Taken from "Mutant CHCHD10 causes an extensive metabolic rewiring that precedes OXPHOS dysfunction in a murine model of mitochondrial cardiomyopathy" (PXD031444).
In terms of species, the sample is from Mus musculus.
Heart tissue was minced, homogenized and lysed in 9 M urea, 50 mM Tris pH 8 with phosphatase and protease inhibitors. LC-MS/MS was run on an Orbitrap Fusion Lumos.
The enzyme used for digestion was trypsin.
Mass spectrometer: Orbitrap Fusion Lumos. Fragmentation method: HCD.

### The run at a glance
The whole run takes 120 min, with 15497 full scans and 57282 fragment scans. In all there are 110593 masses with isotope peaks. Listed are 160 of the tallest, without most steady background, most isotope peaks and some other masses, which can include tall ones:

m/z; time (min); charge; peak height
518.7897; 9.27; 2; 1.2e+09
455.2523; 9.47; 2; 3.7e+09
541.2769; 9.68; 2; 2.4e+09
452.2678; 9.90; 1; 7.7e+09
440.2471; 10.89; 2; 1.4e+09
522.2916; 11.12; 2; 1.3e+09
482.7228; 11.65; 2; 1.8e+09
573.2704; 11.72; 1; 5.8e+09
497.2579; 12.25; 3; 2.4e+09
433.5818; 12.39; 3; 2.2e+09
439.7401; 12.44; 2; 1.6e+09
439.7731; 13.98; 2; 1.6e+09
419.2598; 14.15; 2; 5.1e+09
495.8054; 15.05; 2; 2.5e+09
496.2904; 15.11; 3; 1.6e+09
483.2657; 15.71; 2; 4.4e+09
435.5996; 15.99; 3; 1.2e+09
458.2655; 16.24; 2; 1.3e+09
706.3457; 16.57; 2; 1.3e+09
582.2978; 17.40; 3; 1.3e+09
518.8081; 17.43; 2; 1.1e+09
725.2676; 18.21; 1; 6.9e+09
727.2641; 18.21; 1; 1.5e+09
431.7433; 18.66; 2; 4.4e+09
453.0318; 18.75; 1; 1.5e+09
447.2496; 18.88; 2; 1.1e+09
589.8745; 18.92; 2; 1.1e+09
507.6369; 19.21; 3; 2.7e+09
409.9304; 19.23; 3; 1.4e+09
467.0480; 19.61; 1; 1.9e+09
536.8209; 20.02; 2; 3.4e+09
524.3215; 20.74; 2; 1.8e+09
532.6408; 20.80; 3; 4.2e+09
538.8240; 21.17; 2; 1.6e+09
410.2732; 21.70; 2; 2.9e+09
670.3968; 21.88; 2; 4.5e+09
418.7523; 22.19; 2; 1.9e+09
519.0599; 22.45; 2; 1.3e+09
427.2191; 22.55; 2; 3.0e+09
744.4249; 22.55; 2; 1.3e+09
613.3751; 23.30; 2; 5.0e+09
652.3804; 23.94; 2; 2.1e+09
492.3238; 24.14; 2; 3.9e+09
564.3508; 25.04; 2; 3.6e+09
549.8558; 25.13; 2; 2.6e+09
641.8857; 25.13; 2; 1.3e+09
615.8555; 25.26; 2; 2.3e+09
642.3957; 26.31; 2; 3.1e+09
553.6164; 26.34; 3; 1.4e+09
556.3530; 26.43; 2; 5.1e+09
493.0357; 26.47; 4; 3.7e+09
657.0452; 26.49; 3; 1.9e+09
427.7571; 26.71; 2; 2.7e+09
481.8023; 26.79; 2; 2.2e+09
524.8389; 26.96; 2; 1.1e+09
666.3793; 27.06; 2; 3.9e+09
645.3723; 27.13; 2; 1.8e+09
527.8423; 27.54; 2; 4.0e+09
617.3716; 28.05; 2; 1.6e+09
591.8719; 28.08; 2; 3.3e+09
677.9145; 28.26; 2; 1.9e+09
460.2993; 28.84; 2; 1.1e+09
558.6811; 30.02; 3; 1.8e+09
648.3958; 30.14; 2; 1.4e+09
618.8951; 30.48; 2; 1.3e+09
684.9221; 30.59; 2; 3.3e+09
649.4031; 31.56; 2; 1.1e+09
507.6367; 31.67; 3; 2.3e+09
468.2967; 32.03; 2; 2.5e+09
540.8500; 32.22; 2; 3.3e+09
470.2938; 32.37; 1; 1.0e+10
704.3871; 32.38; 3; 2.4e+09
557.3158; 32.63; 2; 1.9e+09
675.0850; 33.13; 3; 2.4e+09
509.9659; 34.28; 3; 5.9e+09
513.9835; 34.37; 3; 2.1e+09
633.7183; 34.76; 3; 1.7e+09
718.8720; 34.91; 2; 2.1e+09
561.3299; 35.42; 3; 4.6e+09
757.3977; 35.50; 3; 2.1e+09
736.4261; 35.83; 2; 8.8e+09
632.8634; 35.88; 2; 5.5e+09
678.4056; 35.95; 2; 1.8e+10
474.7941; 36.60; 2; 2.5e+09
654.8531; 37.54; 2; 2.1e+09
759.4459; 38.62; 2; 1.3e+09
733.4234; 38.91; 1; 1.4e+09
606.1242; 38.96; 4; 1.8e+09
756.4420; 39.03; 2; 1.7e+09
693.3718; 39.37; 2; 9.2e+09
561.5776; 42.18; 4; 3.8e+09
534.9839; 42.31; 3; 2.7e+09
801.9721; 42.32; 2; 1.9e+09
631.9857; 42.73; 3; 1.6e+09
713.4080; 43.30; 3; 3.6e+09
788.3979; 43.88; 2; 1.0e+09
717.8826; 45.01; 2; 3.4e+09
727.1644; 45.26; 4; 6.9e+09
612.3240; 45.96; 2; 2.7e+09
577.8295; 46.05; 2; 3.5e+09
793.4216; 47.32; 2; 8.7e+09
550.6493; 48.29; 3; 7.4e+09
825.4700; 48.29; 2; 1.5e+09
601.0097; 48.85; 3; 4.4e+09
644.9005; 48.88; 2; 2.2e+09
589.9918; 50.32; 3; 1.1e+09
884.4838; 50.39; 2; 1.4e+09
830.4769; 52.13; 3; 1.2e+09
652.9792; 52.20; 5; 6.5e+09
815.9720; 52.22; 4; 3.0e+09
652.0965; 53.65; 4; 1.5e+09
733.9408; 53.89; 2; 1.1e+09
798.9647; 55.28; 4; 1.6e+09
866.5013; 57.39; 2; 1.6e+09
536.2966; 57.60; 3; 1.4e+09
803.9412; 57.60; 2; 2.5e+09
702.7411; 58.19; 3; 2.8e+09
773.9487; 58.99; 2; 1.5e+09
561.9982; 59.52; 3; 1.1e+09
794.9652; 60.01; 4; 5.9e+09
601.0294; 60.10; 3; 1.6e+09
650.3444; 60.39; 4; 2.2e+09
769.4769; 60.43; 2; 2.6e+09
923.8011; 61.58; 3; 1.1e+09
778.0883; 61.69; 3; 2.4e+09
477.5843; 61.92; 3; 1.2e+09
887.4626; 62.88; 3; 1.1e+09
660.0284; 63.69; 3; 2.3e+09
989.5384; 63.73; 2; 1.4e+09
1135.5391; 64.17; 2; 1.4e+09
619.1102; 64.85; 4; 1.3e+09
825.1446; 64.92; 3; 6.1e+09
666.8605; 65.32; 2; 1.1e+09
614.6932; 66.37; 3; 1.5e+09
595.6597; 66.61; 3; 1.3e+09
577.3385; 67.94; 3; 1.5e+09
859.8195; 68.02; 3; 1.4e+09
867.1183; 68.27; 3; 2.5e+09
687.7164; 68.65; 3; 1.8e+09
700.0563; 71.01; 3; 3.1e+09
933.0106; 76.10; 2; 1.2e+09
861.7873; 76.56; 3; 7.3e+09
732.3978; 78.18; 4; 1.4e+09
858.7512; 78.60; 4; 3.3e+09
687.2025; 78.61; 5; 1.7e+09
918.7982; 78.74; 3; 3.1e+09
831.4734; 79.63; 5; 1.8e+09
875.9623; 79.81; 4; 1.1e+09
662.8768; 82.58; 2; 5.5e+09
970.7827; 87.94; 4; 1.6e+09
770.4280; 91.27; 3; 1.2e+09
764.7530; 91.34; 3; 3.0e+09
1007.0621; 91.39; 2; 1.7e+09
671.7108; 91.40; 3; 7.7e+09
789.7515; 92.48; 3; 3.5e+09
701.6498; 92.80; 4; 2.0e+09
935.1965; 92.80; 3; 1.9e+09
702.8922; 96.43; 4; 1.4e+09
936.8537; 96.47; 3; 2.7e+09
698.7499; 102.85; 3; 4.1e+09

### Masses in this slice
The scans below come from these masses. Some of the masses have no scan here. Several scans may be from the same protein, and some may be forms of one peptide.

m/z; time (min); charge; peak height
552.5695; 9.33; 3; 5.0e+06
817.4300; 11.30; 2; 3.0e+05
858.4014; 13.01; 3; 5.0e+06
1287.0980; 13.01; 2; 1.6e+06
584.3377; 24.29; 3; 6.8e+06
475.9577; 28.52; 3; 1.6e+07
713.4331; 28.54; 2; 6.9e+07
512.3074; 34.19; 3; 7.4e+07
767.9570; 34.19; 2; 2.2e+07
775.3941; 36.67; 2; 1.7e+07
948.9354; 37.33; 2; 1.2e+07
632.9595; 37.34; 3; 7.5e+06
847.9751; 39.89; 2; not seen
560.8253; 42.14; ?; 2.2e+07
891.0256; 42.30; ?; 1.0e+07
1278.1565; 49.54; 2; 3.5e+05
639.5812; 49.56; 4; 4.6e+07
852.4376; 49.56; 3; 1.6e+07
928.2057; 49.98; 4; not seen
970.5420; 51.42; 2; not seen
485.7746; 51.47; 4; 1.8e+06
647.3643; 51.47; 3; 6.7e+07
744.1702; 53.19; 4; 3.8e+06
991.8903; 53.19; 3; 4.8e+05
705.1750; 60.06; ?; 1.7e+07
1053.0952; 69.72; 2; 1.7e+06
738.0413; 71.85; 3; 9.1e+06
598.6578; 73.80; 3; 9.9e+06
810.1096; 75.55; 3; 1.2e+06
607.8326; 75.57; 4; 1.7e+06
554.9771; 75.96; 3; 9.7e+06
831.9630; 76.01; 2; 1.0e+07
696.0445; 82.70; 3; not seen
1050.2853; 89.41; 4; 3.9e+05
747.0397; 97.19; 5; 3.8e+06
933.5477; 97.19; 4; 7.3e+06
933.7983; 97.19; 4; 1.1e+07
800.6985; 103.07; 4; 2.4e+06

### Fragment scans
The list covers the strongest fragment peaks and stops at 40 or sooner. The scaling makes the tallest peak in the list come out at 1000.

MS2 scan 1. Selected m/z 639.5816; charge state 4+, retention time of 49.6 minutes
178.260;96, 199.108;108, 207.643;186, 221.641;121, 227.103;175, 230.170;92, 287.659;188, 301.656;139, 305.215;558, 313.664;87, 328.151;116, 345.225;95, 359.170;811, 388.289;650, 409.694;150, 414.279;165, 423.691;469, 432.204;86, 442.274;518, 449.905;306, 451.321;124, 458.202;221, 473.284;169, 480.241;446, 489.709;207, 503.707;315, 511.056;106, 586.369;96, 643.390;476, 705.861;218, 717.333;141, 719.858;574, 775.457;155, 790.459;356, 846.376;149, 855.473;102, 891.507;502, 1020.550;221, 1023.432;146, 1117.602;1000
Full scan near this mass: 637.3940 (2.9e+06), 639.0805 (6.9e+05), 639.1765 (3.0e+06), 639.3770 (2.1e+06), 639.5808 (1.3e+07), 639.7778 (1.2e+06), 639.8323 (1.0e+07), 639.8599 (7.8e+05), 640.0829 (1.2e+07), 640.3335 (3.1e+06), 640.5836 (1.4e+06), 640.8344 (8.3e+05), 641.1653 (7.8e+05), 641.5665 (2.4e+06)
Annotated peaks:
345.225 → y3
473.284 → y4
586.369 → y5
643.390 → y6
790.459 → y7
891.507 → y8
1020.550 → y9
1117.602 → y10
775.457 → y11^2
855.473 → y12^2
442.274 → b1
221.641 → b1^2
301.656 → b2^2
717.333 → b3
359.170 → b3^2
846.376 → b4
423.691 → b4^2
503.707 → b5^2
719.858 → b6^2
480.241 → b6^3
414.279 → a1
199.108 → int PE-28
227.103 → int PE
328.151 → int PET
305.215 → tag ion
Possible identities:
1) (tmtpro)-HC(cam)DEC(cam)K(tmtpro)PETFGLQLGR | high
Source protein: Laminin subunit alpha-2 (Lama2, Q60675)

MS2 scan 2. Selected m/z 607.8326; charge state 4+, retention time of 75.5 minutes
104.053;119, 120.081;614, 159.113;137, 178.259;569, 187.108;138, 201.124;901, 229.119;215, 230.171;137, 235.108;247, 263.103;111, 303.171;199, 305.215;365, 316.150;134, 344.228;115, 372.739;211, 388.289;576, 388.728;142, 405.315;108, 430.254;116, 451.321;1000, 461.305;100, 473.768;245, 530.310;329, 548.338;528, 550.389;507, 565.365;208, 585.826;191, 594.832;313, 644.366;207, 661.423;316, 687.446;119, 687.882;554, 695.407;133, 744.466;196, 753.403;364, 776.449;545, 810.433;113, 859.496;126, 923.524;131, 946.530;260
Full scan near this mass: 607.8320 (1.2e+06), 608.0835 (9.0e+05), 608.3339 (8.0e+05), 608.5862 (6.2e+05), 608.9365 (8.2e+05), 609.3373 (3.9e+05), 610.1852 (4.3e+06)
Annotated peaks:
451.321 → y1
550.389 → y2
687.446 → y3
344.228 → y3^2
744.466 → y4
372.739 → y4^2
859.496 → y5
430.254 → y5^2
946.530 → y6
473.768 → y6^2
530.310 → y7^2
594.832 → y8^2
644.366 → y9^2
687.882 → y10^2
753.403 → y11^2
229.119 → b2
661.423 → b3
776.449 → b4
388.728 → b4^2
923.524 → b5
585.826 → y8-18^2
201.124 → a2
159.113 → int SV-28
187.108 → int SV
235.108 → int DF-28
263.103 → int DF
316.150 → int SVE
548.338 → int K(tmtpro)D
695.407 → int K(tmtpro)DF
104.053 → immonium M
120.081 → immonium F
305.215 → tag ion
Possible identities:
1) DLK(tmtpro)DFMSVELSDGHVK(tmtpro) | high
Source protein: Laminin subunit alpha-2 (Lama2, Q60675)

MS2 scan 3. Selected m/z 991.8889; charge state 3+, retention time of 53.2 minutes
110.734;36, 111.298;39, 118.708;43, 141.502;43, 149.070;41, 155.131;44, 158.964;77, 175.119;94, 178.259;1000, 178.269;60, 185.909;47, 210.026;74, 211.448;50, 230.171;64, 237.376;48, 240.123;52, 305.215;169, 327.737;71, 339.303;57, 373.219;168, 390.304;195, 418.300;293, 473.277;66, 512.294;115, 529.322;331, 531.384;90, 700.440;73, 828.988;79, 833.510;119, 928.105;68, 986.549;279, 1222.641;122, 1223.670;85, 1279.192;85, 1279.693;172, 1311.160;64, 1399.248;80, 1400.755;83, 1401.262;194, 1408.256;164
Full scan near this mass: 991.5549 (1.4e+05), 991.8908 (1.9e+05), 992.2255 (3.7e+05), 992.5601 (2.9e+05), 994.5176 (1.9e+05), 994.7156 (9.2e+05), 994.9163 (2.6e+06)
Annotated peaks:
175.119 → y1
373.219 → y3
529.322 → y4
700.440 → y9^2
828.988 → y11^2
418.300 → b1
531.384 → b2
833.510 → b6
512.294 → y4-17
390.304 → a1
305.215 → tag ion
Possible identities:
1) (tmtpro)-ILGSASPEEEQEK(tmtpro)PILDRPTR | fairly high
Source protein: SUZ RNA-binding domain-containing (Szrd1, Q6NXN1)

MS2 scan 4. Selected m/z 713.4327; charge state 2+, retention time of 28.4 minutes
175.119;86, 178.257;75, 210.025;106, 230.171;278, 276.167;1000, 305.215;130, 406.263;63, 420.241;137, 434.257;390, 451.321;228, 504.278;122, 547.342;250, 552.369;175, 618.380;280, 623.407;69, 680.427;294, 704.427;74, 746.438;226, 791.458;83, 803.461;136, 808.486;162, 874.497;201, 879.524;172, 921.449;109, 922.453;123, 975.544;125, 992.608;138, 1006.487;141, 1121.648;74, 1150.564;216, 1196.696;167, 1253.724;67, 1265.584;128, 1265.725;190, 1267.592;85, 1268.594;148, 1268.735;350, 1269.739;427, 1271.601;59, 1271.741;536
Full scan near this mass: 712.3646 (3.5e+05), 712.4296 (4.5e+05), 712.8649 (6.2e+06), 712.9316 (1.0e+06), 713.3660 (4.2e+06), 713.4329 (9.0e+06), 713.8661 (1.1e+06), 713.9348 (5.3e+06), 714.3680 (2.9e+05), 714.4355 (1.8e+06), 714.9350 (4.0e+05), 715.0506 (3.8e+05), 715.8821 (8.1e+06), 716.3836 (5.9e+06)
Annotated peaks:
451.321 → y1
552.369 → y2
623.407 → y3
680.427 → y4
808.486 → y5
879.524 → y6
992.608 → y7
434.257 → b1
547.342 → b2
618.380 → b3
746.438 → b4
803.461 → b5
874.497 → b6
975.544 → b7
791.458 → y5-17
406.263 → a1
704.427 → p-18^2
305.215 → tag ion
Possible identities:
1) (tmtpro)-ELAQGATK(tmtpro) | high
Source protein: Laminin subunit alpha-2 (Lama2, Q60675)

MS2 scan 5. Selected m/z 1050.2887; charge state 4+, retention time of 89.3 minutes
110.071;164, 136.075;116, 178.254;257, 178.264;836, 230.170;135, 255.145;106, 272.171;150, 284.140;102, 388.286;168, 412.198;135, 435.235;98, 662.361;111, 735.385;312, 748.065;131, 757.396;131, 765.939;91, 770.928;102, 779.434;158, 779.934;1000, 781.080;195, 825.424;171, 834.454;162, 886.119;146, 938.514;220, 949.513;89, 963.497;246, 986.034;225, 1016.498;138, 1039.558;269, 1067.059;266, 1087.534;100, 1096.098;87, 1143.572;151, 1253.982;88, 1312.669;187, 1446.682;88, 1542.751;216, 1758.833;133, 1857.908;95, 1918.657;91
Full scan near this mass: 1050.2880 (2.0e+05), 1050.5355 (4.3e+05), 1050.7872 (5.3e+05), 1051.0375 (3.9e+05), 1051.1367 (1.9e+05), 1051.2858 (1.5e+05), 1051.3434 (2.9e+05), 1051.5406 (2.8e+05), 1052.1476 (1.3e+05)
Annotated peaks:
272.171 → y2
435.235 → y3
662.361 → y5
825.424 → y6
938.514 → y7
1039.558 → y8
1312.669 → y10
1542.751 → y12
1758.833 → y14
1857.908 → y15
735.385 → b4
834.454 → b5
963.497 → b6
779.934 → b8^2
1067.059 → b12^2
757.396 → b13^3
781.080 → b14^3
886.119 → b17^3
1087.534 → b22^3
255.145 → y2-17
770.928 → b8-18^2
284.140 → int PW
412.198 → int PWQ
110.071 → immonium H
136.075 → immonium Y
Possible identities:
1) (tmtpro)-SLDDVEYK(tmtpro)PWQYHAVTDTEC(cam)LTLYNIYPR | high
Source protein: Laminin subunit alpha-2 (Lama2, Q60675)

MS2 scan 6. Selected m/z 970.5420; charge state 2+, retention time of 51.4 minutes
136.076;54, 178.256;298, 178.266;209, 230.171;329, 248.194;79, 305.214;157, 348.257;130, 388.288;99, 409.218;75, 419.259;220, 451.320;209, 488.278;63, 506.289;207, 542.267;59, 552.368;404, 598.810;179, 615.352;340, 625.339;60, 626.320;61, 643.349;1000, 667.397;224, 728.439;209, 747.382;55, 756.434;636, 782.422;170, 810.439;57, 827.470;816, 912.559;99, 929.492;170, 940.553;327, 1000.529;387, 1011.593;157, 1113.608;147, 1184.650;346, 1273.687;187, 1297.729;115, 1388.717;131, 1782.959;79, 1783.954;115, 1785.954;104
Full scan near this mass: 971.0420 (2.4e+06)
Annotated peaks:
451.320 → y1
552.368 → y2
667.397 → y3
782.422 → y4
929.492 → y5
1000.529 → y6
1113.608 → y7
1184.650 → y8
1297.729 → y9
419.259 → b1
506.289 → b2
643.349 → b3
756.434 → b4
827.470 → b5
940.553 → b6
1011.593 → b7
1273.687 → b9
1388.717 → b10
488.278 → b2-18
625.339 → b3-18
626.320 → b3-17
810.439 → b5-17
615.352 → a3
728.439 → a4
912.559 → a6
409.218 → int SHIA
305.214 → tag ion
Possible identities:
1) (tmtpro)-NSHIAIAFDDTK(tmtpro) | high
Source protein: Laminin subunit alpha-2 (Lama2, Q60675)

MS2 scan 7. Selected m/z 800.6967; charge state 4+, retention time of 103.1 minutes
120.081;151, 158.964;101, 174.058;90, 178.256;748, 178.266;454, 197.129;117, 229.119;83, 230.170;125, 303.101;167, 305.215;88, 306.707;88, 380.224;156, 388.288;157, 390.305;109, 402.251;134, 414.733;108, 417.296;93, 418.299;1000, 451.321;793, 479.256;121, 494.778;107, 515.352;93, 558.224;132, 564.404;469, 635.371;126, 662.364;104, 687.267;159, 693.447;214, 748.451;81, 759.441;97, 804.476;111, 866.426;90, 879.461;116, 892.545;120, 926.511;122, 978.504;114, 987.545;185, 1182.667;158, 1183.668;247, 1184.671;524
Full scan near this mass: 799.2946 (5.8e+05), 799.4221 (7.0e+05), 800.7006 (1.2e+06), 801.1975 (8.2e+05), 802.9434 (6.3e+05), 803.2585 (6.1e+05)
Annotated peaks:
451.321 → y1
564.404 → y2
693.447 → y3
892.545 → y5
418.299 → b1
515.352 → b2
759.441 → b4
926.511 → b11^2
804.476 → y4-17
402.251 → y4-18^2
390.305 → a1
558.224 → int PPM(ox)SE
635.371 → int SDK(tmtpro)
687.267 → int PPM(ox)SEE
748.451 → int LSDK(tmtpro)
305.215 → tag ion
Possible identities:
1) (tmtpro)-LPPM(ox)SEELSDK(tmtpro)IDDLAQEIK(tmtpro) | fairly high
Source protein: Laminin subunit alpha-2 (Lama2, Q60675)

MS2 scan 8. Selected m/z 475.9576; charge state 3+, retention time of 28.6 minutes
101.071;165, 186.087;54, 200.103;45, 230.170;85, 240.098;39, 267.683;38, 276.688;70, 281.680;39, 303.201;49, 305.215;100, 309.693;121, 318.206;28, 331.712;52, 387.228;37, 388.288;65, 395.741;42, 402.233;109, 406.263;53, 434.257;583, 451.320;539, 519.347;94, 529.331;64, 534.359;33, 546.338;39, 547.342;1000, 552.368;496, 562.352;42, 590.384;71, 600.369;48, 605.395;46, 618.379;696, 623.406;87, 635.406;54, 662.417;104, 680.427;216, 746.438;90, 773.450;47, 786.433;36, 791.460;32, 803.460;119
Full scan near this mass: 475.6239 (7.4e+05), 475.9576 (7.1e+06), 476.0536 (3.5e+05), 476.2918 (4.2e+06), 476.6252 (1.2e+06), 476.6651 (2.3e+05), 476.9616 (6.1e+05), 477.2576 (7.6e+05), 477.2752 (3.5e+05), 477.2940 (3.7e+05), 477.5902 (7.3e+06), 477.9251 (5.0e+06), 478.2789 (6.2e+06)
The same neutral mass as scan 4, at another charge and at about the same time. Recurring here: that scan's b2, b3, b4, b5, y1, y2, y3 and y4.
Annotated peaks:
451.320 → y1
552.368 → y2
276.688 → y2^2
623.406 → y3
680.427 → y4
434.257 → b1
547.342 → b2
618.379 → b3
746.438 → b4
803.460 → b5
534.359 → y2-18
267.683 → y2-18^2
605.395 → y3-18
303.201 → y3-18^2
662.417 → y4-18
331.712 → y4-18^2
791.460 → y5-17
395.741 → y5-18^2
529.331 → b2-18
600.369 → b3-18
786.433 → b5-17
406.263 → a1
519.347 → a2
590.384 → a3
186.087 → int QG
200.103 → int AQ
101.071 → immonium Q
305.215 → tag ion
Possible identities:
1) (tmtpro)-ELAQGATK(tmtpro) | high
Source protein: Laminin subunit alpha-2 (Lama2, Q60675)

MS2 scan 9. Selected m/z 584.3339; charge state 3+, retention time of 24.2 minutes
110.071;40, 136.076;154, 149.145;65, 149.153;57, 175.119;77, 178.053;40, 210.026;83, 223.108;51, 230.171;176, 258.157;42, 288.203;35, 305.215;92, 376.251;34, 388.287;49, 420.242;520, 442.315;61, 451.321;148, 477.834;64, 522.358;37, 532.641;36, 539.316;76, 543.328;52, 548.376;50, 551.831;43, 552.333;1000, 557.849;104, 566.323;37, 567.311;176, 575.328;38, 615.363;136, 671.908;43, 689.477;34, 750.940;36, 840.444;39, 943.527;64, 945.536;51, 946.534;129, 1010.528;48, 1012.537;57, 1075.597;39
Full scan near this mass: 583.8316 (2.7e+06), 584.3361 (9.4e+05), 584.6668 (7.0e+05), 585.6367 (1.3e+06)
Annotated peaks: nothing assigned
Possible identities: no reliable match

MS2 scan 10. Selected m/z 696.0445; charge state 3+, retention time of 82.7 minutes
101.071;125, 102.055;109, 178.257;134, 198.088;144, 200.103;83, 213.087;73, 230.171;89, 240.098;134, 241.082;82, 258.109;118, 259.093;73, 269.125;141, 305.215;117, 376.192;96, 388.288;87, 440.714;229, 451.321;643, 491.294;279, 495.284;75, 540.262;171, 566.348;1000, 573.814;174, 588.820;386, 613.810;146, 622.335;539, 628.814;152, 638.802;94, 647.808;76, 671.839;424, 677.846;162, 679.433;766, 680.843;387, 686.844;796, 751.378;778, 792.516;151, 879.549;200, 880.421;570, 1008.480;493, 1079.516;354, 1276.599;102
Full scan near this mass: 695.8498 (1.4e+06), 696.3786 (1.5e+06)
Annotated peaks:
451.321 → y1
566.348 → y2
679.433 → y3
792.516 → y4
879.549 → y5
491.294 → b1
622.335 → b2
751.378 → b3
880.421 → b4
1008.480 → b5
1079.516 → b6
1276.599 → b8-18
200.103 → int QA
240.098 → int EQ-18
241.082 → int EE-18
258.109 → int EQ
259.093 → int EE
101.071 → immonium Q
102.055 → immonium E
305.215 → tag ion
Possible identities:
1) (tmtpro)-WMEEQAQSLIDK(tmtpro) | high
Source protein: U1 small nuclear ribonucleoprotein C (Snrpc, Q62241)

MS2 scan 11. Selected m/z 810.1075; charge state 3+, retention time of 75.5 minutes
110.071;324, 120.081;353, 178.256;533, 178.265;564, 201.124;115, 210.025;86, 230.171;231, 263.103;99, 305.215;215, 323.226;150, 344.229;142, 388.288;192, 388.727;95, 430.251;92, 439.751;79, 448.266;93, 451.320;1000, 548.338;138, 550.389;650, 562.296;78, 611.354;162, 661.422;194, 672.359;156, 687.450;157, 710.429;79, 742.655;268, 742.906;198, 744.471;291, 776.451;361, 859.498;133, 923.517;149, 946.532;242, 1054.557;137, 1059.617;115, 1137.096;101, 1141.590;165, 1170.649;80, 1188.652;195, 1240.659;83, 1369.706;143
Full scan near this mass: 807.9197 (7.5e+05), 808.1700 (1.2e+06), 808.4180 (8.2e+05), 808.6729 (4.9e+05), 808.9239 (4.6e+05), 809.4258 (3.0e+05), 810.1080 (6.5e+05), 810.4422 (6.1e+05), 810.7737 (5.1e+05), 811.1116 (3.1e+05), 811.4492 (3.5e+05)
Same neutral mass as scan 2, at another charge and at about the same time. Recurring here: that scan's y1, y2, y3, y3^2, y4, y5, y5^2 and y6.
Annotated peaks:
451.320 → y1
550.389 → y2
687.450 → y3
344.229 → y3^2
744.471 → y4
859.498 → y5
430.251 → y5^2
946.532 → y6
1059.617 → y7
1188.652 → y8
661.422 → b3
776.451 → b4
388.727 → b4^2
923.517 → b5
1054.557 → b6
1141.590 → b7
1240.659 → b8
1369.706 → b9
1170.649 → y8-18
562.296 → b7-18^2
201.124 → a2
263.103 → int DF
548.338 → int K(tmtpro)D
110.071 → immonium H
120.081 → immonium F
305.215 → tag ion
Possible identities:
1) DLK(tmtpro)DFMSVELSDGHVK(tmtpro) | high
Source protein: Laminin subunit alpha-2 (Lama2, Q60675)

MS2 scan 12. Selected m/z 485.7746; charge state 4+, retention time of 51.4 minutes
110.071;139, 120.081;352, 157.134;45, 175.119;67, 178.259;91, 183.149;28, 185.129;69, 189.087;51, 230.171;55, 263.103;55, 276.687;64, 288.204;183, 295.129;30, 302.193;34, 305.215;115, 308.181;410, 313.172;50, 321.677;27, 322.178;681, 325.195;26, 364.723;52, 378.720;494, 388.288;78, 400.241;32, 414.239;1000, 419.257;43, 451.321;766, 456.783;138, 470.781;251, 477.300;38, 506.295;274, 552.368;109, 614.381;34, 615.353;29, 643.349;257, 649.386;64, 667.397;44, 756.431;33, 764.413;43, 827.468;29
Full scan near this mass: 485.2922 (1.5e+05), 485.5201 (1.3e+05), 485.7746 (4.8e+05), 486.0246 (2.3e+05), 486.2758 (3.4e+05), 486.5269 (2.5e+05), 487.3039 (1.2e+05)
The same neutral mass as scan 6, at another charge and at about the same time. The peaks in common include that scan's b1, b2, b3, b4, b5, y1, y2 and y3.
Annotated peaks:
451.321 → y1
552.368 → y2
276.687 → y2^2
667.397 → y3
419.257 → b1
506.295 → b2
643.349 → b3
322.178 → b3^2
756.431 → b4
378.720 → b4^2
827.468 → b5
414.239 → b5^2
470.781 → b6^2
649.386 → y3-18
325.195 → y3-18^2
764.413 → y4-18
313.172 → b3-18^2
615.353 → a3
157.134 → int IA-28
185.129 → int IA
263.103 → int FD
110.071 → immonium H
120.081 → immonium F
305.215 → tag ion
Possible identities:
1) (tmtpro)-NSHIAIAFDDTK(tmtpro) | high
Source protein: Laminin subunit alpha-2 (Lama2, Q60675)

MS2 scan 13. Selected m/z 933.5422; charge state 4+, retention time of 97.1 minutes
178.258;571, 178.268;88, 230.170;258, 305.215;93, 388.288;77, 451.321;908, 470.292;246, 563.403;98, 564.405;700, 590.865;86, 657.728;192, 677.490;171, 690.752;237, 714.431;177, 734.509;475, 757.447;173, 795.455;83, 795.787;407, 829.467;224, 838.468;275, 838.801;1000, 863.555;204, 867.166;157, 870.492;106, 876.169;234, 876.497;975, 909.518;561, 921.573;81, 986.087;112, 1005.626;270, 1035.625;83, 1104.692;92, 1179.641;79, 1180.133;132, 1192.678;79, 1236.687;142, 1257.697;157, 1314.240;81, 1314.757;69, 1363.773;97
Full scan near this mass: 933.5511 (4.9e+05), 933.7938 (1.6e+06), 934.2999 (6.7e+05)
Annotated peaks:
451.321 → y1
564.405 → y2
677.490 → y3
734.509 → y4
863.555 → y5
1005.626 → y7
1104.692 → y8
470.292 → b3^2
590.865 → b5^2
921.573 → b8^2
986.087 → b9^2
657.728 → b9^3
1035.625 → b10^2
690.752 → b10^3
714.431 → b11^3
757.447 → b12^3
795.787 → b13^3
1257.697 → b14^2
838.801 → b14^3
1314.240 → b15^2
876.497 → b15^3
1363.773 → b16^2
909.518 → b16^3
305.215 → tag ion
Possible identities:
1) (tmtpro)-SK(tmtpro)DLQTQK(tmtpro)EVAEDELVAAEGLLK(tmtpro) | fairly high
Source protein: Laminin subunit alpha-2 (Lama2, Q60675)

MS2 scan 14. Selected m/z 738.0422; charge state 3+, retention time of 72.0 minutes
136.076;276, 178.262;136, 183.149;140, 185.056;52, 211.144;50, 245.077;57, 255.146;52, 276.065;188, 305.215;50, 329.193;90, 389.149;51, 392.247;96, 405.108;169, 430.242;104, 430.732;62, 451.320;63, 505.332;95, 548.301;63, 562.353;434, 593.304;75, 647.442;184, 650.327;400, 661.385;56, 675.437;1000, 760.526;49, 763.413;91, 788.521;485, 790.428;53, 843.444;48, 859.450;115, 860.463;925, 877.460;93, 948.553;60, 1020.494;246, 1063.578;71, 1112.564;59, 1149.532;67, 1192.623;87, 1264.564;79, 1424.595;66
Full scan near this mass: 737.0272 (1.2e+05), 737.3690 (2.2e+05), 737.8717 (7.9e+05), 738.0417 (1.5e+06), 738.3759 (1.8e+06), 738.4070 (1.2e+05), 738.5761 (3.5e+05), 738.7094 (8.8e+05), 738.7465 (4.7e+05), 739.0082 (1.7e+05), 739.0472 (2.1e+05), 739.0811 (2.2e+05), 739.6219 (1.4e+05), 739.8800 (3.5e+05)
Annotated peaks:
329.193 → y3
430.242 → y4
593.304 → y5
650.327 → y6
763.413 → y7
860.463 → y8
430.732 → y8^2
1020.494 → y9
1149.532 → y10
1264.564 → y11
1424.595 → y12
392.247 → b1
505.332 → b2
562.353 → b3
675.437 → b4
788.521 → b5
948.553 → b6
1063.578 → b7
1192.623 → b8
255.146 → y2-17
843.444 → y8-17
647.442 → a4
760.526 → a5
183.149 → int PI-28
211.144 → int PI
245.077 → int DE
276.065 → int C(cam)D
389.149 → int IC(cam)D
405.108 → int C(cam)DE
136.076 → immonium Y
305.215 → tag ion
Possible identities:
1) (tmtpro)-SLGLIC(cam)DEC(cam)PIGYTGPR | high
Source protein: Laminin subunit alpha-2 (Lama2, Q60675)

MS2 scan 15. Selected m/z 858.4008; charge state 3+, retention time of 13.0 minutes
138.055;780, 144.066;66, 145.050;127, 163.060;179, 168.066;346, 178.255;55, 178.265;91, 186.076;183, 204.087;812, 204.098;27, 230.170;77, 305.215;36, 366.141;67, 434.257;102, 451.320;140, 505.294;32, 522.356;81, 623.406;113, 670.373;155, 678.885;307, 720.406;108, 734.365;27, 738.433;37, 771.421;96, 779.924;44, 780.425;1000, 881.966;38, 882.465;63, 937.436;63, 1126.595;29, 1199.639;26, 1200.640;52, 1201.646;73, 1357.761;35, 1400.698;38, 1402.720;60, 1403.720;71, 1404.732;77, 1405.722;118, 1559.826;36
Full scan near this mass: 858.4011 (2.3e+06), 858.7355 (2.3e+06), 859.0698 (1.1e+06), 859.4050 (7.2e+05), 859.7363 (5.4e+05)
Annotated peaks:
451.320 → y1
522.356 → y2
623.406 → y3
738.433 → y4
434.257 → b1
505.294 → b2
734.365 → b4
138.055 → ox HexNAc fragment
144.066 → ox HexNAc fragment
168.066 → ox HexNAc-2H2O
186.076 → ox HexNAc-H2O
204.087 → ox HexNAc
366.141 → ox HexHexNAc
678.885 → Y0^2
780.425 → Y1^2
881.966 → Y2^2
305.215 → tag ion
882.465 → Y2^2 13C
Possible identities:
1) (tmtpro)-EAN(HexNAc2Hex5)DTAK(tmtpro) | fairly high
Source protein: Laminin subunit alpha-2 (Lama2, Q60675)

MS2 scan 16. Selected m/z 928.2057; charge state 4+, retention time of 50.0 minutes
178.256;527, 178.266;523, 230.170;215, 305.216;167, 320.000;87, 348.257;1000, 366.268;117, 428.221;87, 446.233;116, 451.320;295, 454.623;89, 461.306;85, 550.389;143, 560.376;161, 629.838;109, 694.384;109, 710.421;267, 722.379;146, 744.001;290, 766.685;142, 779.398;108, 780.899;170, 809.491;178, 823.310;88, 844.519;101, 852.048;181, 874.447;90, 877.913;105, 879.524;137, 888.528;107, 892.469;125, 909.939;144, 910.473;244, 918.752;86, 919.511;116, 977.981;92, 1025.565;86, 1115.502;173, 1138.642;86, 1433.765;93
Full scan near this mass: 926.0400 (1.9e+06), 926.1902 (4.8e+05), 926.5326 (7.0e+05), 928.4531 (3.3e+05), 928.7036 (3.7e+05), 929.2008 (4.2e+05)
Annotated peaks:
451.320 → y1
550.389 → y2
710.421 → y3
809.491 → y4
1025.565 → y6
1138.642 → y7
461.306 → b2
780.899 → b11^2
977.981 → b14^2
1115.502 → b16^2
744.001 → b16^3
305.216 → tag ion
Possible identities:
1) (tmtpro)-GVSPNYPRPC(cam)QPC(cam)HC(cam)DPTGSLSEVC(cam)VK(tmtpro) | fairly high
Source protein: Laminin subunit alpha-2 (Lama2, Q60675)

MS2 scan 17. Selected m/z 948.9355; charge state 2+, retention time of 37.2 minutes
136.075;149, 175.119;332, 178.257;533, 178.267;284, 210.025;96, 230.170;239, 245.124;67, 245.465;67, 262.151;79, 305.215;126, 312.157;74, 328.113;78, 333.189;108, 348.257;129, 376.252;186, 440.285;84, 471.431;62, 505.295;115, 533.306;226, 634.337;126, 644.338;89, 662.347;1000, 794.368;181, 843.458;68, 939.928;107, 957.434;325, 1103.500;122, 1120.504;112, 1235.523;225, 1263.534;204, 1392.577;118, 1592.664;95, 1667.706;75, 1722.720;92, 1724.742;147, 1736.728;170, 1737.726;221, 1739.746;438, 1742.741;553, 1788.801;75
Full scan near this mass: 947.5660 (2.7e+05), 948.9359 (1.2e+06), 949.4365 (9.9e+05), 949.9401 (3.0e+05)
Annotated peaks:
175.119 → y1
262.151 → y2
333.189 → y3
533.306 → y5
662.347 → y6
1103.500 → y9
1263.534 → y10
1392.577 → y11
376.252 → b1
505.295 → b2
634.337 → b3
794.368 → b4
957.434 → b5
1120.504 → b6
1235.523 → b7
245.124 → y2-17
644.338 → y6-18
348.257 → a1
939.928 → p-18^2
136.075 → immonium Y
305.215 → tag ion
Possible identities:
1) (tmtpro)-AEEC(cam)YYDETVASR | high
Source protein: Laminin subunit alpha-2 (Lama2, Q60675)

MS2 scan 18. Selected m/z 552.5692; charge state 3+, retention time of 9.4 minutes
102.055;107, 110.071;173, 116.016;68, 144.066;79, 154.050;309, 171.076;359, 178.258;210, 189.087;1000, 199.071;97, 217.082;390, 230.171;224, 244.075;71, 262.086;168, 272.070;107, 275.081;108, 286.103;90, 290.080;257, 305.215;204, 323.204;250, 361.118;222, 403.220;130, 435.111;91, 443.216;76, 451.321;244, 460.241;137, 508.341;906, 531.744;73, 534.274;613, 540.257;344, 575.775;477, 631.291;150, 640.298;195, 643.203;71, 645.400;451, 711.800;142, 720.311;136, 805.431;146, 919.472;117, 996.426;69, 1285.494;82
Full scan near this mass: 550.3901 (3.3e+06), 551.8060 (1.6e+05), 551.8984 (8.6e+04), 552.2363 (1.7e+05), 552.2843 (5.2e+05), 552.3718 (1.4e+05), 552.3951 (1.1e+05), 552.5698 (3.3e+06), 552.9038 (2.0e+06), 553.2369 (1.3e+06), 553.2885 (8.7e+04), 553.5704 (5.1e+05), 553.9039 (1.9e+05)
Annotated peaks:
451.321 → y1
508.341 → y2
645.400 → y3
323.204 → y3^2
805.431 → y4
403.220 → y4^2
919.472 → y5
460.241 → y5^2
540.257 → y6^2
575.775 → y7^2
640.298 → y8^2
720.311 → y9^2
217.082 → b2
531.744 → y6-17^2
631.291 → y8-18^2
711.800 → y9-17^2
199.071 → b2-18
189.087 → a2
262.086 → int EC(cam)-28
272.070 → int EC(cam)-18
275.081 → int C(cam)N
290.080 → int EC(cam)
361.118 → int C(cam)EA
435.111 → int C(cam)NC(cam)
102.055 → immonium E
110.071 → immonium H
305.215 → tag ion
Possible identities:
1) SEC(cam)EAC(cam)NC(cam)HGK(tmtpro) | high
Source protein: Laminin subunit alpha-2 (Lama2, Q60675)

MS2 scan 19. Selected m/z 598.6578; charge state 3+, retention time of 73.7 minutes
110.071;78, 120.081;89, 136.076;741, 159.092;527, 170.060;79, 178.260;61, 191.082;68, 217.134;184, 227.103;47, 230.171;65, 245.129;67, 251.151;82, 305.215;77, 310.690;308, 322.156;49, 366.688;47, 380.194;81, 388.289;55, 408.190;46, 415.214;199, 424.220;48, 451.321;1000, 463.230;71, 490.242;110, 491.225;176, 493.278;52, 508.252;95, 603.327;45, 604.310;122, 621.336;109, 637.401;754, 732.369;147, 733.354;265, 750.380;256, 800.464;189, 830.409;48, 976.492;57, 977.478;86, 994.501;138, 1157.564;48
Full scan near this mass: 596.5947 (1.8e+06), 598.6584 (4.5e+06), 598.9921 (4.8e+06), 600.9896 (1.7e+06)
Annotated peaks:
451.321 → y1
637.401 → y2
800.464 → y3
508.252 → b4
621.336 → b5
750.380 → b6
424.220 → b7^2
994.501 → b8
1157.564 → b9
310.690 → y2-17^2
490.242 → b4-18
491.225 → b4-17
603.327 → b5-18
604.310 → b5-17
732.369 → b6-18
733.354 → b6-17
366.688 → b6-18^2
830.409 → b7-17
415.214 → b7-18^2
976.492 → b8-18
977.478 → b8-17
217.134 → int PF-28
227.103 → int EP
245.129 → int PF
251.151 → int LH
380.194 → int ELH
408.190 → int PFY
493.278 → int ELHL
110.071 → immonium H
120.081 → immonium F
136.076 → immonium Y
159.092 → immonium W
305.215 → tag ion
Possible identities:
1) QELHLEPFYWK(tmtpro) | high
Source protein: Laminin subunit alpha-2 (Lama2, Q60675)

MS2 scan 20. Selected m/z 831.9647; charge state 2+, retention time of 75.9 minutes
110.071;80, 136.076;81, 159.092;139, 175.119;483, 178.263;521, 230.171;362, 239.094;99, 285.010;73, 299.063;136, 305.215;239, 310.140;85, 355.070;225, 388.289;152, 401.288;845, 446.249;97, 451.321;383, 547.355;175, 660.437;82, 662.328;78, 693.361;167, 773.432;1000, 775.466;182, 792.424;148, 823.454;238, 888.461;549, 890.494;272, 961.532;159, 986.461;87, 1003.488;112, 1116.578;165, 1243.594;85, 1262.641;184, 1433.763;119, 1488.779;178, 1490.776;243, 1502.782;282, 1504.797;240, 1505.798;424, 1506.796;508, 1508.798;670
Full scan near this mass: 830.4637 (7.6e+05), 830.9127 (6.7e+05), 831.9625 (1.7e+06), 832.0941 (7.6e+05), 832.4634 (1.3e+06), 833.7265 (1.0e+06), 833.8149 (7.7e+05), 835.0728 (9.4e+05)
Annotated peaks:
175.119 → y1
401.288 → y3
773.432 → y6
888.461 → y7
1003.488 → y8
1116.578 → y9
547.355 → b2
660.437 → b3
775.466 → b4
890.494 → b5
961.532 → b6
1262.641 → b8
986.461 → y8-17
823.454 → p-17^2
159.092 → immonium W
305.215 → tag ion
Possible identities:
1) NK(tmtpro)LDDAWDLLR | high
Source protein: Laminin subunit alpha-2 (Lama2, Q60675)

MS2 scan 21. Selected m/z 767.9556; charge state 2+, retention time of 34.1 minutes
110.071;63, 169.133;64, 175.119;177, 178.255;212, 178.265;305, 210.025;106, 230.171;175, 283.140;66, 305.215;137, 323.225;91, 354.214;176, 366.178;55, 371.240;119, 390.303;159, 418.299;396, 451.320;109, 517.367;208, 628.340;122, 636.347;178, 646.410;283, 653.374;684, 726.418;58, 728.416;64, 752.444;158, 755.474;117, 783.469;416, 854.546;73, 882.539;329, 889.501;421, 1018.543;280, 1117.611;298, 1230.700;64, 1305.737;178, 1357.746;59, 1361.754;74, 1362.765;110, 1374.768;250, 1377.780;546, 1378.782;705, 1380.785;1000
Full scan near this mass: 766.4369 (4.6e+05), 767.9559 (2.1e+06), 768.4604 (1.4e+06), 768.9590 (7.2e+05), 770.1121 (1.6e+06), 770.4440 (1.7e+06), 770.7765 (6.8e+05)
Annotated peaks:
175.119 → y1
371.240 → y3
653.374 → y6
752.444 → y7
889.501 → y8
1018.543 → y9
1117.611 → y10
418.299 → b1
517.367 → b2
646.410 → b3
783.469 → b4
882.539 → b5
354.214 → y3-17
636.347 → y6-17
390.303 → a1
755.474 → a4
854.546 → a5
283.140 → int PGQ
366.178 → int VEH
110.071 → immonium H
305.215 → tag ion
Possible identities:
1) (tmtpro)-LVEHVPGQPVR | high
Source protein: Laminin subunit alpha-2 (Lama2, Q60675)

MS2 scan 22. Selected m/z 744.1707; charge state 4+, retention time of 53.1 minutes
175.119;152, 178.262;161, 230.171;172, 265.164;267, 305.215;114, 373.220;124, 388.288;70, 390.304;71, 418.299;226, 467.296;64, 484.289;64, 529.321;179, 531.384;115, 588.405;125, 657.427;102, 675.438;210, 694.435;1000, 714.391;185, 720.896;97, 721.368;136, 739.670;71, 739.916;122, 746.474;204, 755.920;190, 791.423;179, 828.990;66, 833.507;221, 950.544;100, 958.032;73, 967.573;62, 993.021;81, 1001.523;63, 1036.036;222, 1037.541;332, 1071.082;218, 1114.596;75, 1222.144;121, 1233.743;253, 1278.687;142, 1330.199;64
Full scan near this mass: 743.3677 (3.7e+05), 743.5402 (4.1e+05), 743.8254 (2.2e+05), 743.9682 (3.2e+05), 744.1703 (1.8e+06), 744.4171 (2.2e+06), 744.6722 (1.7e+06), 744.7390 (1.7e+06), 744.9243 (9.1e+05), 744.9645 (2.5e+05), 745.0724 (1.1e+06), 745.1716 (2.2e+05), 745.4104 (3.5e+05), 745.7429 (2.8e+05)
The same neutral mass as scan 3, in a different charge state and at about the same time. Shared peaks include that scan's b1, b2, b6, y1, y3, y4 and y11^2.
Annotated peaks:
175.119 → y1
373.220 → y3
529.321 → y4
265.164 → y4^2
967.573 → y8
484.289 → y8^2
467.296 → y9^3
828.990 → y11^2
958.032 → y13^2
1071.082 → y15^2
714.391 → y15^3
1114.596 → y16^2
1222.144 → y19^2
1278.687 → y20^2
418.299 → b1
531.384 → b2
588.405 → b3
675.438 → b4
746.474 → b5
833.507 → b6
950.544 → y8-17
657.427 → b4-18
390.304 → a1
739.670 → p-18^4
739.916 → p-17^4
305.215 → tag ion
Possible identities:
1) (tmtpro)-ILGSASPEEEQEK(tmtpro)PILDRPTR | high
Source protein: SUZ RNA-binding domain-containing (Szrd1, Q6NXN1)

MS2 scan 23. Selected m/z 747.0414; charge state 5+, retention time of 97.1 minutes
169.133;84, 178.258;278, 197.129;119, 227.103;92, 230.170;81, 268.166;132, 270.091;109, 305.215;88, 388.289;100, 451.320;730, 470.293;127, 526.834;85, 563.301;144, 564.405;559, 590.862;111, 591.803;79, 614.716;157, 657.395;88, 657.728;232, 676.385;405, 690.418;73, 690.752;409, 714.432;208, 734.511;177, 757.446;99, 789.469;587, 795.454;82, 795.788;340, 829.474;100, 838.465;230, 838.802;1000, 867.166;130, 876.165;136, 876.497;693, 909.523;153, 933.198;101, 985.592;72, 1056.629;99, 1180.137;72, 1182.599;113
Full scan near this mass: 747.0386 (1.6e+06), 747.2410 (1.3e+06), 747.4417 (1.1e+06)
Same neutral mass as scan 13, in a different charge state and at about the same time. Shared peaks include scan 13's b12^3, b13^3, b14^3, b15^3, b16^3, y1, y2 and y4.
Annotated peaks:
451.320 → y1
564.405 → y2
734.511 → y4
470.293 → b3^2
526.834 → b4^2
590.862 → b5^2
614.716 → b8^3
657.728 → b9^3
690.752 → b10^3
714.432 → b11^3
757.446 → b12^3
795.788 → b13^3
838.802 → b14^3
876.497 → b15^3
909.523 → b16^3
933.198 → b17^3
305.215 → tag ion
Possible identities:
1) (tmtpro)-SK(tmtpro)DLQTQK(tmtpro)EVAEDELVAAEGLLK(tmtpro) | high
Source protein: Laminin subunit alpha-2 (Lama2, Q60675)

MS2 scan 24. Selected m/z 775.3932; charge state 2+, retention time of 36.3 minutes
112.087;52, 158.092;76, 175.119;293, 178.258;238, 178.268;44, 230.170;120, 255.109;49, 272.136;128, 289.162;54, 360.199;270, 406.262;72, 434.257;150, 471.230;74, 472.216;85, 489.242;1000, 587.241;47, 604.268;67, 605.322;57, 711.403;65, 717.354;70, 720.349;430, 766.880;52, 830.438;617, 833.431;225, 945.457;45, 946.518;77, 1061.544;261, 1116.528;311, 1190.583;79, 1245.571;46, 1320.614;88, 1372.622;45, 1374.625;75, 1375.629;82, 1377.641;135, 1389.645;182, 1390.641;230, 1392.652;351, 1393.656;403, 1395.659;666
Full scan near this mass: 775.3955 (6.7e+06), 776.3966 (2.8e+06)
Annotated peaks:
175.119 → y1
289.162 → y2
360.199 → y3
489.242 → y4
604.268 → y5
717.354 → y6
830.438 → y7
945.457 → y8
1116.528 → y10
434.257 → b1
605.322 → b3
720.349 → b4
833.431 → b5
946.518 → b6
1061.544 → b7
1190.583 → b8
158.092 → y1-17
272.136 → y2-17
471.230 → y4-18
472.216 → y4-17
587.241 → y5-17
406.262 → a1
766.880 → p-17^2
112.087 → immonium R-17
Possible identities:
1) (tmtpro)-EGNDILDEANR | high
Source protein: Laminin subunit alpha-2 (Lama2, Q60675)

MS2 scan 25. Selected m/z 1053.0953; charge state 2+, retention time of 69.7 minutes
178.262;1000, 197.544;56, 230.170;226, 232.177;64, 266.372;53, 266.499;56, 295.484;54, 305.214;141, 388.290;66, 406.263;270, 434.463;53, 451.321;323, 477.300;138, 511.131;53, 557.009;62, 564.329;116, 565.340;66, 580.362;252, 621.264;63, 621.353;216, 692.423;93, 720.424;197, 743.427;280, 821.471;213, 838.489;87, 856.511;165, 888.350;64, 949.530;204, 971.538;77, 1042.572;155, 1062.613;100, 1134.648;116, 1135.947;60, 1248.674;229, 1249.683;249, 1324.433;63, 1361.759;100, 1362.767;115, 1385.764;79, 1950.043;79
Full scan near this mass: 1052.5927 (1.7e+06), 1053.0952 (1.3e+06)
Annotated peaks: nothing assigned
Possible identities: unidentified
Several fragments fit a peptide of similar m/z: (tmtpro)-TASGVTQLADIYEK(tmtpro)/2 at m/z 1052.60, with y1 451.321, b2 477.300, b3 564.329, y2 580.362, b4 621.353, b5 720.424, y3 743.427, b6 821.471, y4 856.511, b7 949.530, y5 971.538, y6 1042.572, b8 1062.613, b10 1248.674, b11 1361.759

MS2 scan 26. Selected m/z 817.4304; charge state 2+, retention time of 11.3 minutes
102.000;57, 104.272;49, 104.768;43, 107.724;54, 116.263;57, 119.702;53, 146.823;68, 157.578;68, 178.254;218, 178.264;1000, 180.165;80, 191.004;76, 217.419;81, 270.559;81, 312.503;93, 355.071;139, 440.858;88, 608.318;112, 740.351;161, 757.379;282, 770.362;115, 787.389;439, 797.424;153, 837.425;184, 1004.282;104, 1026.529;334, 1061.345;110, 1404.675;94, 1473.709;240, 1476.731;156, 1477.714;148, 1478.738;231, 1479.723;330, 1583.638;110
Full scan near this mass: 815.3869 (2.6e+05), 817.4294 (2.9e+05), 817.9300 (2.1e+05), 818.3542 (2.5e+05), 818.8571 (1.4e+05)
Annotated peaks:
797.424 → y7
1026.529 → y9
608.318 → b3
837.425 → b5
Possible identities:
1) (tmtpro)-STDTQPAQTQPR | low
Source protein: Alpha-protein kinase 3 (Alpk3, Q924C5), if the peptide is right

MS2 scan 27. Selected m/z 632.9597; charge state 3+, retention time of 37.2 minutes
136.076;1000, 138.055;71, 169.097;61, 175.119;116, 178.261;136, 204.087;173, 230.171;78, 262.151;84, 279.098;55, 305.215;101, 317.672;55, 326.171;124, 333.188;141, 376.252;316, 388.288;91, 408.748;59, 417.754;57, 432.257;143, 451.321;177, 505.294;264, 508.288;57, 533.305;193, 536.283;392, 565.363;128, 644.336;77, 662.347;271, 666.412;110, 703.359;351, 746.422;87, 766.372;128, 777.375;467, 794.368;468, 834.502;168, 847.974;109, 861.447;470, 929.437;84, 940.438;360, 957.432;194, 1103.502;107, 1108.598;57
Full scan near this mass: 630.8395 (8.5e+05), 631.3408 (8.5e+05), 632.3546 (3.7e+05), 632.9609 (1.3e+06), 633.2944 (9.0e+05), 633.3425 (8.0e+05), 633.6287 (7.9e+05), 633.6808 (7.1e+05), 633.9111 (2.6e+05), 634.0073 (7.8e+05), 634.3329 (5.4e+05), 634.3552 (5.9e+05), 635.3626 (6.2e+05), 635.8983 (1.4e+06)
The same neutral mass as scan 17, in a different charge state and at about the same time. The peaks in common include that scan's b4, b5, y1, y2, y3, y5, y6 and y9.
Annotated peaks:
175.119 → y1
262.151 → y2
333.188 → y3
432.257 → y4
533.305 → y5
662.347 → y6
777.375 → y7
940.438 → y8
1103.502 → y9
376.252 → b1
505.294 → b2
794.368 → b4
957.432 → b5
644.336 → y6-18
766.372 → a4
929.437 → a5
279.098 → int YD
136.076 → immonium Y
305.215 → tag ion
Possible identities:
1) (tmtpro)-AEEC(cam)YYDETVASR | high
Source protein: Laminin subunit alpha-2 (Lama2, Q60675)

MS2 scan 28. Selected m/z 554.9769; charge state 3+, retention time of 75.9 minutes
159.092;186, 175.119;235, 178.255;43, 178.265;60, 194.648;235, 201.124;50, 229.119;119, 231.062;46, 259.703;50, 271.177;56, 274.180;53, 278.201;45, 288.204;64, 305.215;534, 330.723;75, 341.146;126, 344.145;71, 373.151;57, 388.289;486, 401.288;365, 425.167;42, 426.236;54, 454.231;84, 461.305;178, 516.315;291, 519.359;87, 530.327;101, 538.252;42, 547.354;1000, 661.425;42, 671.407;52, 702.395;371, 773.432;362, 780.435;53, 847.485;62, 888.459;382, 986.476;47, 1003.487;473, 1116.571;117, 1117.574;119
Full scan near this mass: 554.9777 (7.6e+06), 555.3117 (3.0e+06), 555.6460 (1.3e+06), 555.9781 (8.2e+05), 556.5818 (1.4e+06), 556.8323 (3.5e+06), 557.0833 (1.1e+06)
Same neutral mass as scan 20, at another charge and at about the same time. The peaks in common include scan 20's b2, y1, y3, y6, y7, y8 and y9.
Annotated peaks:
175.119 → y1
288.204 → y2
401.288 → y3
516.315 → y4
702.395 → y5
773.432 → y6
888.459 → y7
1003.487 → y8
1116.571 → y9
547.354 → b2
274.180 → b2^2
330.723 → b3^2
271.177 → y2-17
530.327 → b2-17
519.359 → a2
201.124 → int LD-28
229.119 → int LD
231.062 → int DD
344.145 → int LDD
373.151 → int DAW
661.425 → int K(tmtpro)LD
159.092 → immonium W
305.215 → tag ion
1117.574 → y9 13C
Possible identities:
1) NK(tmtpro)LDDAWDLLR | high
Source protein: Laminin subunit alpha-2 (Lama2, Q60675)

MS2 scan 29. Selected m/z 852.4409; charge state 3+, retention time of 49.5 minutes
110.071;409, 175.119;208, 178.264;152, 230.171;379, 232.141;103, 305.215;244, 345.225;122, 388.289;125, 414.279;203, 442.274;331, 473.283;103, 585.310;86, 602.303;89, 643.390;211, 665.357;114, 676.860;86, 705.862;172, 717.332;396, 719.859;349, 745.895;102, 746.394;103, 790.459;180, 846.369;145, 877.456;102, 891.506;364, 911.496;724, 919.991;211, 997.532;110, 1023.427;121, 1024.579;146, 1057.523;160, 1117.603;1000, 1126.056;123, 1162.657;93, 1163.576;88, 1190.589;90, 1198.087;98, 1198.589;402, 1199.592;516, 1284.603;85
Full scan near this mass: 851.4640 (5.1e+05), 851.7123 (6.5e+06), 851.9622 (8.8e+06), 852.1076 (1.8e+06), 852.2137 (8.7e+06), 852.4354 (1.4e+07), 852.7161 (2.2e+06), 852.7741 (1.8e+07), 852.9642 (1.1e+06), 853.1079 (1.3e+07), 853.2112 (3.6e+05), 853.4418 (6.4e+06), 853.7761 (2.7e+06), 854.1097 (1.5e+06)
The same neutral mass as scan 1, in a different charge state and at about the same time. Shared peaks include that scan's b4, b6^2, y3, y4, y6, y7, y8 and y10.
Annotated peaks:
175.119 → y1
232.141 → y2
345.225 → y3
473.283 → y4
643.390 → y6
790.459 → y7
891.506 → y8
1117.603 → y10
919.991 → y13^2
1057.523 → y15^2
442.274 → b1
602.303 → b2
717.332 → b3
846.369 → b4
719.859 → b6^2
414.279 → a1
110.071 → immonium H
305.215 → tag ion
Possible identities:
1) (tmtpro)-HC(cam)DEC(cam)K(tmtpro)PETFGLQLGR | high
Source protein: Laminin subunit alpha-2 (Lama2, Q60675)

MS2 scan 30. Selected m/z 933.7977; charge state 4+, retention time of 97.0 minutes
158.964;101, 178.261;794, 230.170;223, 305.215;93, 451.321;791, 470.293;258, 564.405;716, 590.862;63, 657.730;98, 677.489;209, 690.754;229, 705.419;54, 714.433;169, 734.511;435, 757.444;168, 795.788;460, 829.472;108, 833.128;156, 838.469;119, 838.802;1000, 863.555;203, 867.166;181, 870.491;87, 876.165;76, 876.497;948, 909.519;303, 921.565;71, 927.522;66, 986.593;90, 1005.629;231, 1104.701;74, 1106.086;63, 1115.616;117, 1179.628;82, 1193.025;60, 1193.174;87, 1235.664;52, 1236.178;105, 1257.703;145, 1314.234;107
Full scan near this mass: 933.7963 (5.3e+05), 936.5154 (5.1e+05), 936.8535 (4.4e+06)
Annotated peaks:
451.321 → y1
564.405 → y2
677.489 → y3
734.511 → y4
863.555 → y5
1005.629 → y7
1104.701 → y8
470.293 → b3^2
590.862 → b5^2
705.419 → b7^2
921.565 → b8^2
657.730 → b9^3
690.754 → b10^3
714.433 → b11^3
757.444 → b12^3
1193.174 → b13^2
795.788 → b13^3
1257.703 → b14^2
838.802 → b14^3
1314.234 → b15^2
876.497 → b15^3
909.519 → b16^3
305.215 → tag ion
Possible identities:
1) (tmtpro)-SK(tmtpro)DLQTQK(tmtpro)EVAEDELVAAEGLLK(tmtpro) isolated at M+1 | high
Source protein: Laminin subunit alpha-2 (Lama2, Q60675)

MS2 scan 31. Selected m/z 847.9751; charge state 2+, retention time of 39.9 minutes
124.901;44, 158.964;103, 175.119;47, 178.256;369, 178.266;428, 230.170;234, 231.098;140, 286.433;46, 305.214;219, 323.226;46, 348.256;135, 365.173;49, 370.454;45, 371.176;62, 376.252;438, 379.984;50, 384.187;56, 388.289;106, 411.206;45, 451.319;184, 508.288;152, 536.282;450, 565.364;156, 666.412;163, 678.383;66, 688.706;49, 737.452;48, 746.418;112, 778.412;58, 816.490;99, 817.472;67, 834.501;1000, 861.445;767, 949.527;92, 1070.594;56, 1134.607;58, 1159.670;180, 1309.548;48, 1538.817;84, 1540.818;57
Annotated peaks:
451.319 → y1
565.364 → y2
666.412 → y3
737.452 → y4
834.501 → y5
949.527 → y6
1159.670 → y8
376.252 → b1
536.282 → b2
746.418 → b4
861.445 → b5
816.490 → y5-18
817.472 → y5-17
348.256 → a1
508.288 → a2
371.176 → int C(cam)PL
384.187 → int PATN
305.214 → tag ion
Possible identities:
1) (tmtpro)-AC(cam)PLDPATNK(tmtpro) | high
Source protein: Laminin subunit alpha-2 (Lama2, Q60675)

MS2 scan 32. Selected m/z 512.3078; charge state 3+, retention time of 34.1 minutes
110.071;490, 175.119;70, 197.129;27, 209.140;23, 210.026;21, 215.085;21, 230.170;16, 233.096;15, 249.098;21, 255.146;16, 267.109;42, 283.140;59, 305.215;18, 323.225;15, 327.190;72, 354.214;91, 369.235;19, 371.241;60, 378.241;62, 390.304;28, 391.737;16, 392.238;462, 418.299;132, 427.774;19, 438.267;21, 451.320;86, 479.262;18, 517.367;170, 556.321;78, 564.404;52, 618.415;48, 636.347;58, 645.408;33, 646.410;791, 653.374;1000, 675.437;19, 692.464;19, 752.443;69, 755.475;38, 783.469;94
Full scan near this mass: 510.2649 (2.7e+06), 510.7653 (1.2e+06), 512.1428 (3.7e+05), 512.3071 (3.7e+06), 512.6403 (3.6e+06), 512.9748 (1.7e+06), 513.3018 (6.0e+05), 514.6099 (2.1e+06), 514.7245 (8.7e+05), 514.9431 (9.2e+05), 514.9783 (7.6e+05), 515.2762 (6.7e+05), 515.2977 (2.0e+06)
The same neutral mass as scan 21, at another charge and at about the same time. The peaks in common include scan 21's b1, b2, b3, b4, y1, y3, y6 and y7.
Annotated peaks:
175.119 → y1
371.241 → y3
556.321 → y5
653.374 → y6
327.190 → y6^2
752.443 → y7
418.299 → b1
517.367 → b2
646.410 → b3
783.469 → b4
392.238 → b4^2
354.214 → y3-17
636.347 → y6-17
390.304 → a1
618.415 → a3
755.475 → a4
197.129 → int VP
249.098 → int EH-18
267.109 → int EH
283.140 → int PGQ
479.262 → int PGQPV
110.071 → immonium H
305.215 → tag ion
Possible identities:
1) (tmtpro)-LVEHVPGQPVR | high
Source protein: Laminin subunit alpha-2 (Lama2, Q60675)

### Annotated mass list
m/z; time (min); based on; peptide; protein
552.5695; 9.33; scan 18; SEC(cam)EAC(cam)NC(cam)HGK(tmtpro); Lama2
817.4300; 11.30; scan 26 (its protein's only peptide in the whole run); (tmtpro)-STDTQPAQTQPR (uncertain); Alpk3, if the peptide is right (rests on one peptide)
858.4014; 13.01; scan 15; (tmtpro)-EAN(HexNAc2Hex5)DTAK(tmtpro); Lama2
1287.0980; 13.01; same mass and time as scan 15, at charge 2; (tmtpro)-EAN(HexNAc2Hex5)DTAK(tmtpro); Lama2
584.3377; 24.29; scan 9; unknown; -
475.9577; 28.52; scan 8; (tmtpro)-ELAQGATK(tmtpro); Lama2
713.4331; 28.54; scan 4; (tmtpro)-ELAQGATK(tmtpro); Lama2
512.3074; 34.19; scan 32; (tmtpro)-LVEHVPGQPVR; Lama2
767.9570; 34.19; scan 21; (tmtpro)-LVEHVPGQPVR; Lama2
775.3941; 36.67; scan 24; (tmtpro)-EGNDILDEANR; Lama2
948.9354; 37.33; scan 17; (tmtpro)-AEEC(cam)YYDETVASR; Lama2
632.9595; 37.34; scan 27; (tmtpro)-AEEC(cam)YYDETVASR; Lama2
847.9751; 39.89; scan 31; (tmtpro)-AC(cam)PLDPATNK(tmtpro); Lama2
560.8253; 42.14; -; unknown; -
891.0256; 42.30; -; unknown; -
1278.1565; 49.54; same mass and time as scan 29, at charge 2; (tmtpro)-HC(cam)DEC(cam)K(tmtpro)PETFGLQLGR; Lama2
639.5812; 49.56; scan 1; (tmtpro)-HC(cam)DEC(cam)K(tmtpro)PETFGLQLGR; Lama2
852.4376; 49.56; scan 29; (tmtpro)-HC(cam)DEC(cam)K(tmtpro)PETFGLQLGR; Lama2
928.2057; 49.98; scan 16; (tmtpro)-GVSPNYPRPC(cam)QPC(cam)HC(cam)DPTGSLSEVC(cam)VK(tmtpro); Lama2
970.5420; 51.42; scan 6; (tmtpro)-NSHIAIAFDDTK(tmtpro); Lama2
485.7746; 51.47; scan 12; (tmtpro)-NSHIAIAFDDTK(tmtpro); Lama2
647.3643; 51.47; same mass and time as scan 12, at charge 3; (tmtpro)-NSHIAIAFDDTK(tmtpro); Lama2
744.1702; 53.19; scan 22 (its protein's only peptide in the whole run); (tmtpro)-ILGSASPEEEQEK(tmtpro)PILDRPTR; Szrd1 (rests on one peptide)
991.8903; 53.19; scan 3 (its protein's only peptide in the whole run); (tmtpro)-ILGSASPEEEQEK(tmtpro)PILDRPTR; Szrd1 (rests on one peptide)
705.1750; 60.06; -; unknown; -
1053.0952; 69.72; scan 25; unknown; -
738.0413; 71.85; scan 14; (tmtpro)-SLGLIC(cam)DEC(cam)PIGYTGPR; Lama2
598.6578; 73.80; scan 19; QELHLEPFYWK(tmtpro); Lama2
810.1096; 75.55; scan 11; DLK(tmtpro)DFMSVELSDGHVK(tmtpro); Lama2
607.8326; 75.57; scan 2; DLK(tmtpro)DFMSVELSDGHVK(tmtpro); Lama2
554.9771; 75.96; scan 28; NK(tmtpro)LDDAWDLLR; Lama2
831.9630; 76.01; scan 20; NK(tmtpro)LDDAWDLLR; Lama2
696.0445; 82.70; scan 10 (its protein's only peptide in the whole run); (tmtpro)-WMEEQAQSLIDK(tmtpro); Snrpc (rests on one peptide)
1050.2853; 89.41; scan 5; (tmtpro)-SLDDVEYK(tmtpro)PWQYHAVTDTEC(cam)LTLYNIYPR; Lama2
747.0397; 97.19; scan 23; (tmtpro)-SK(tmtpro)DLQTQK(tmtpro)EVAEDELVAAEGLLK(tmtpro); Lama2
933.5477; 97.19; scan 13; (tmtpro)-SK(tmtpro)DLQTQK(tmtpro)EVAEDELVAAEGLLK(tmtpro); Lama2
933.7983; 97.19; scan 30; (tmtpro)-SK(tmtpro)DLQTQK(tmtpro)EVAEDELVAAEGLLK(tmtpro) isolated at M+1; Lama2
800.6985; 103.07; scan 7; (tmtpro)-LPPM(ox)SEELSDK(tmtpro)IDDLAQEIK(tmtpro); Lama2

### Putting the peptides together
- Scans 1, 2, 4, 5, 6, 7, 8, 11, 12, 13, 14, 15, 16, 17, 18, 19, 20, 21, 23, 24, 27, 28, 29, 30, 31 and 32: 17 peptides of Laminin subunit alpha-2 (Lama2, Q60675). These scans cover residues 65-75, 153-181, 291-300, 335-358, 398-424, 823-839, 943-958, 1222-1232, 1726-1748, 1777-1787, 1830-1840, 1859-1878, 1943-1950, 2039-2045, 2380-2395 and 2767-2778 of its 3118 residues.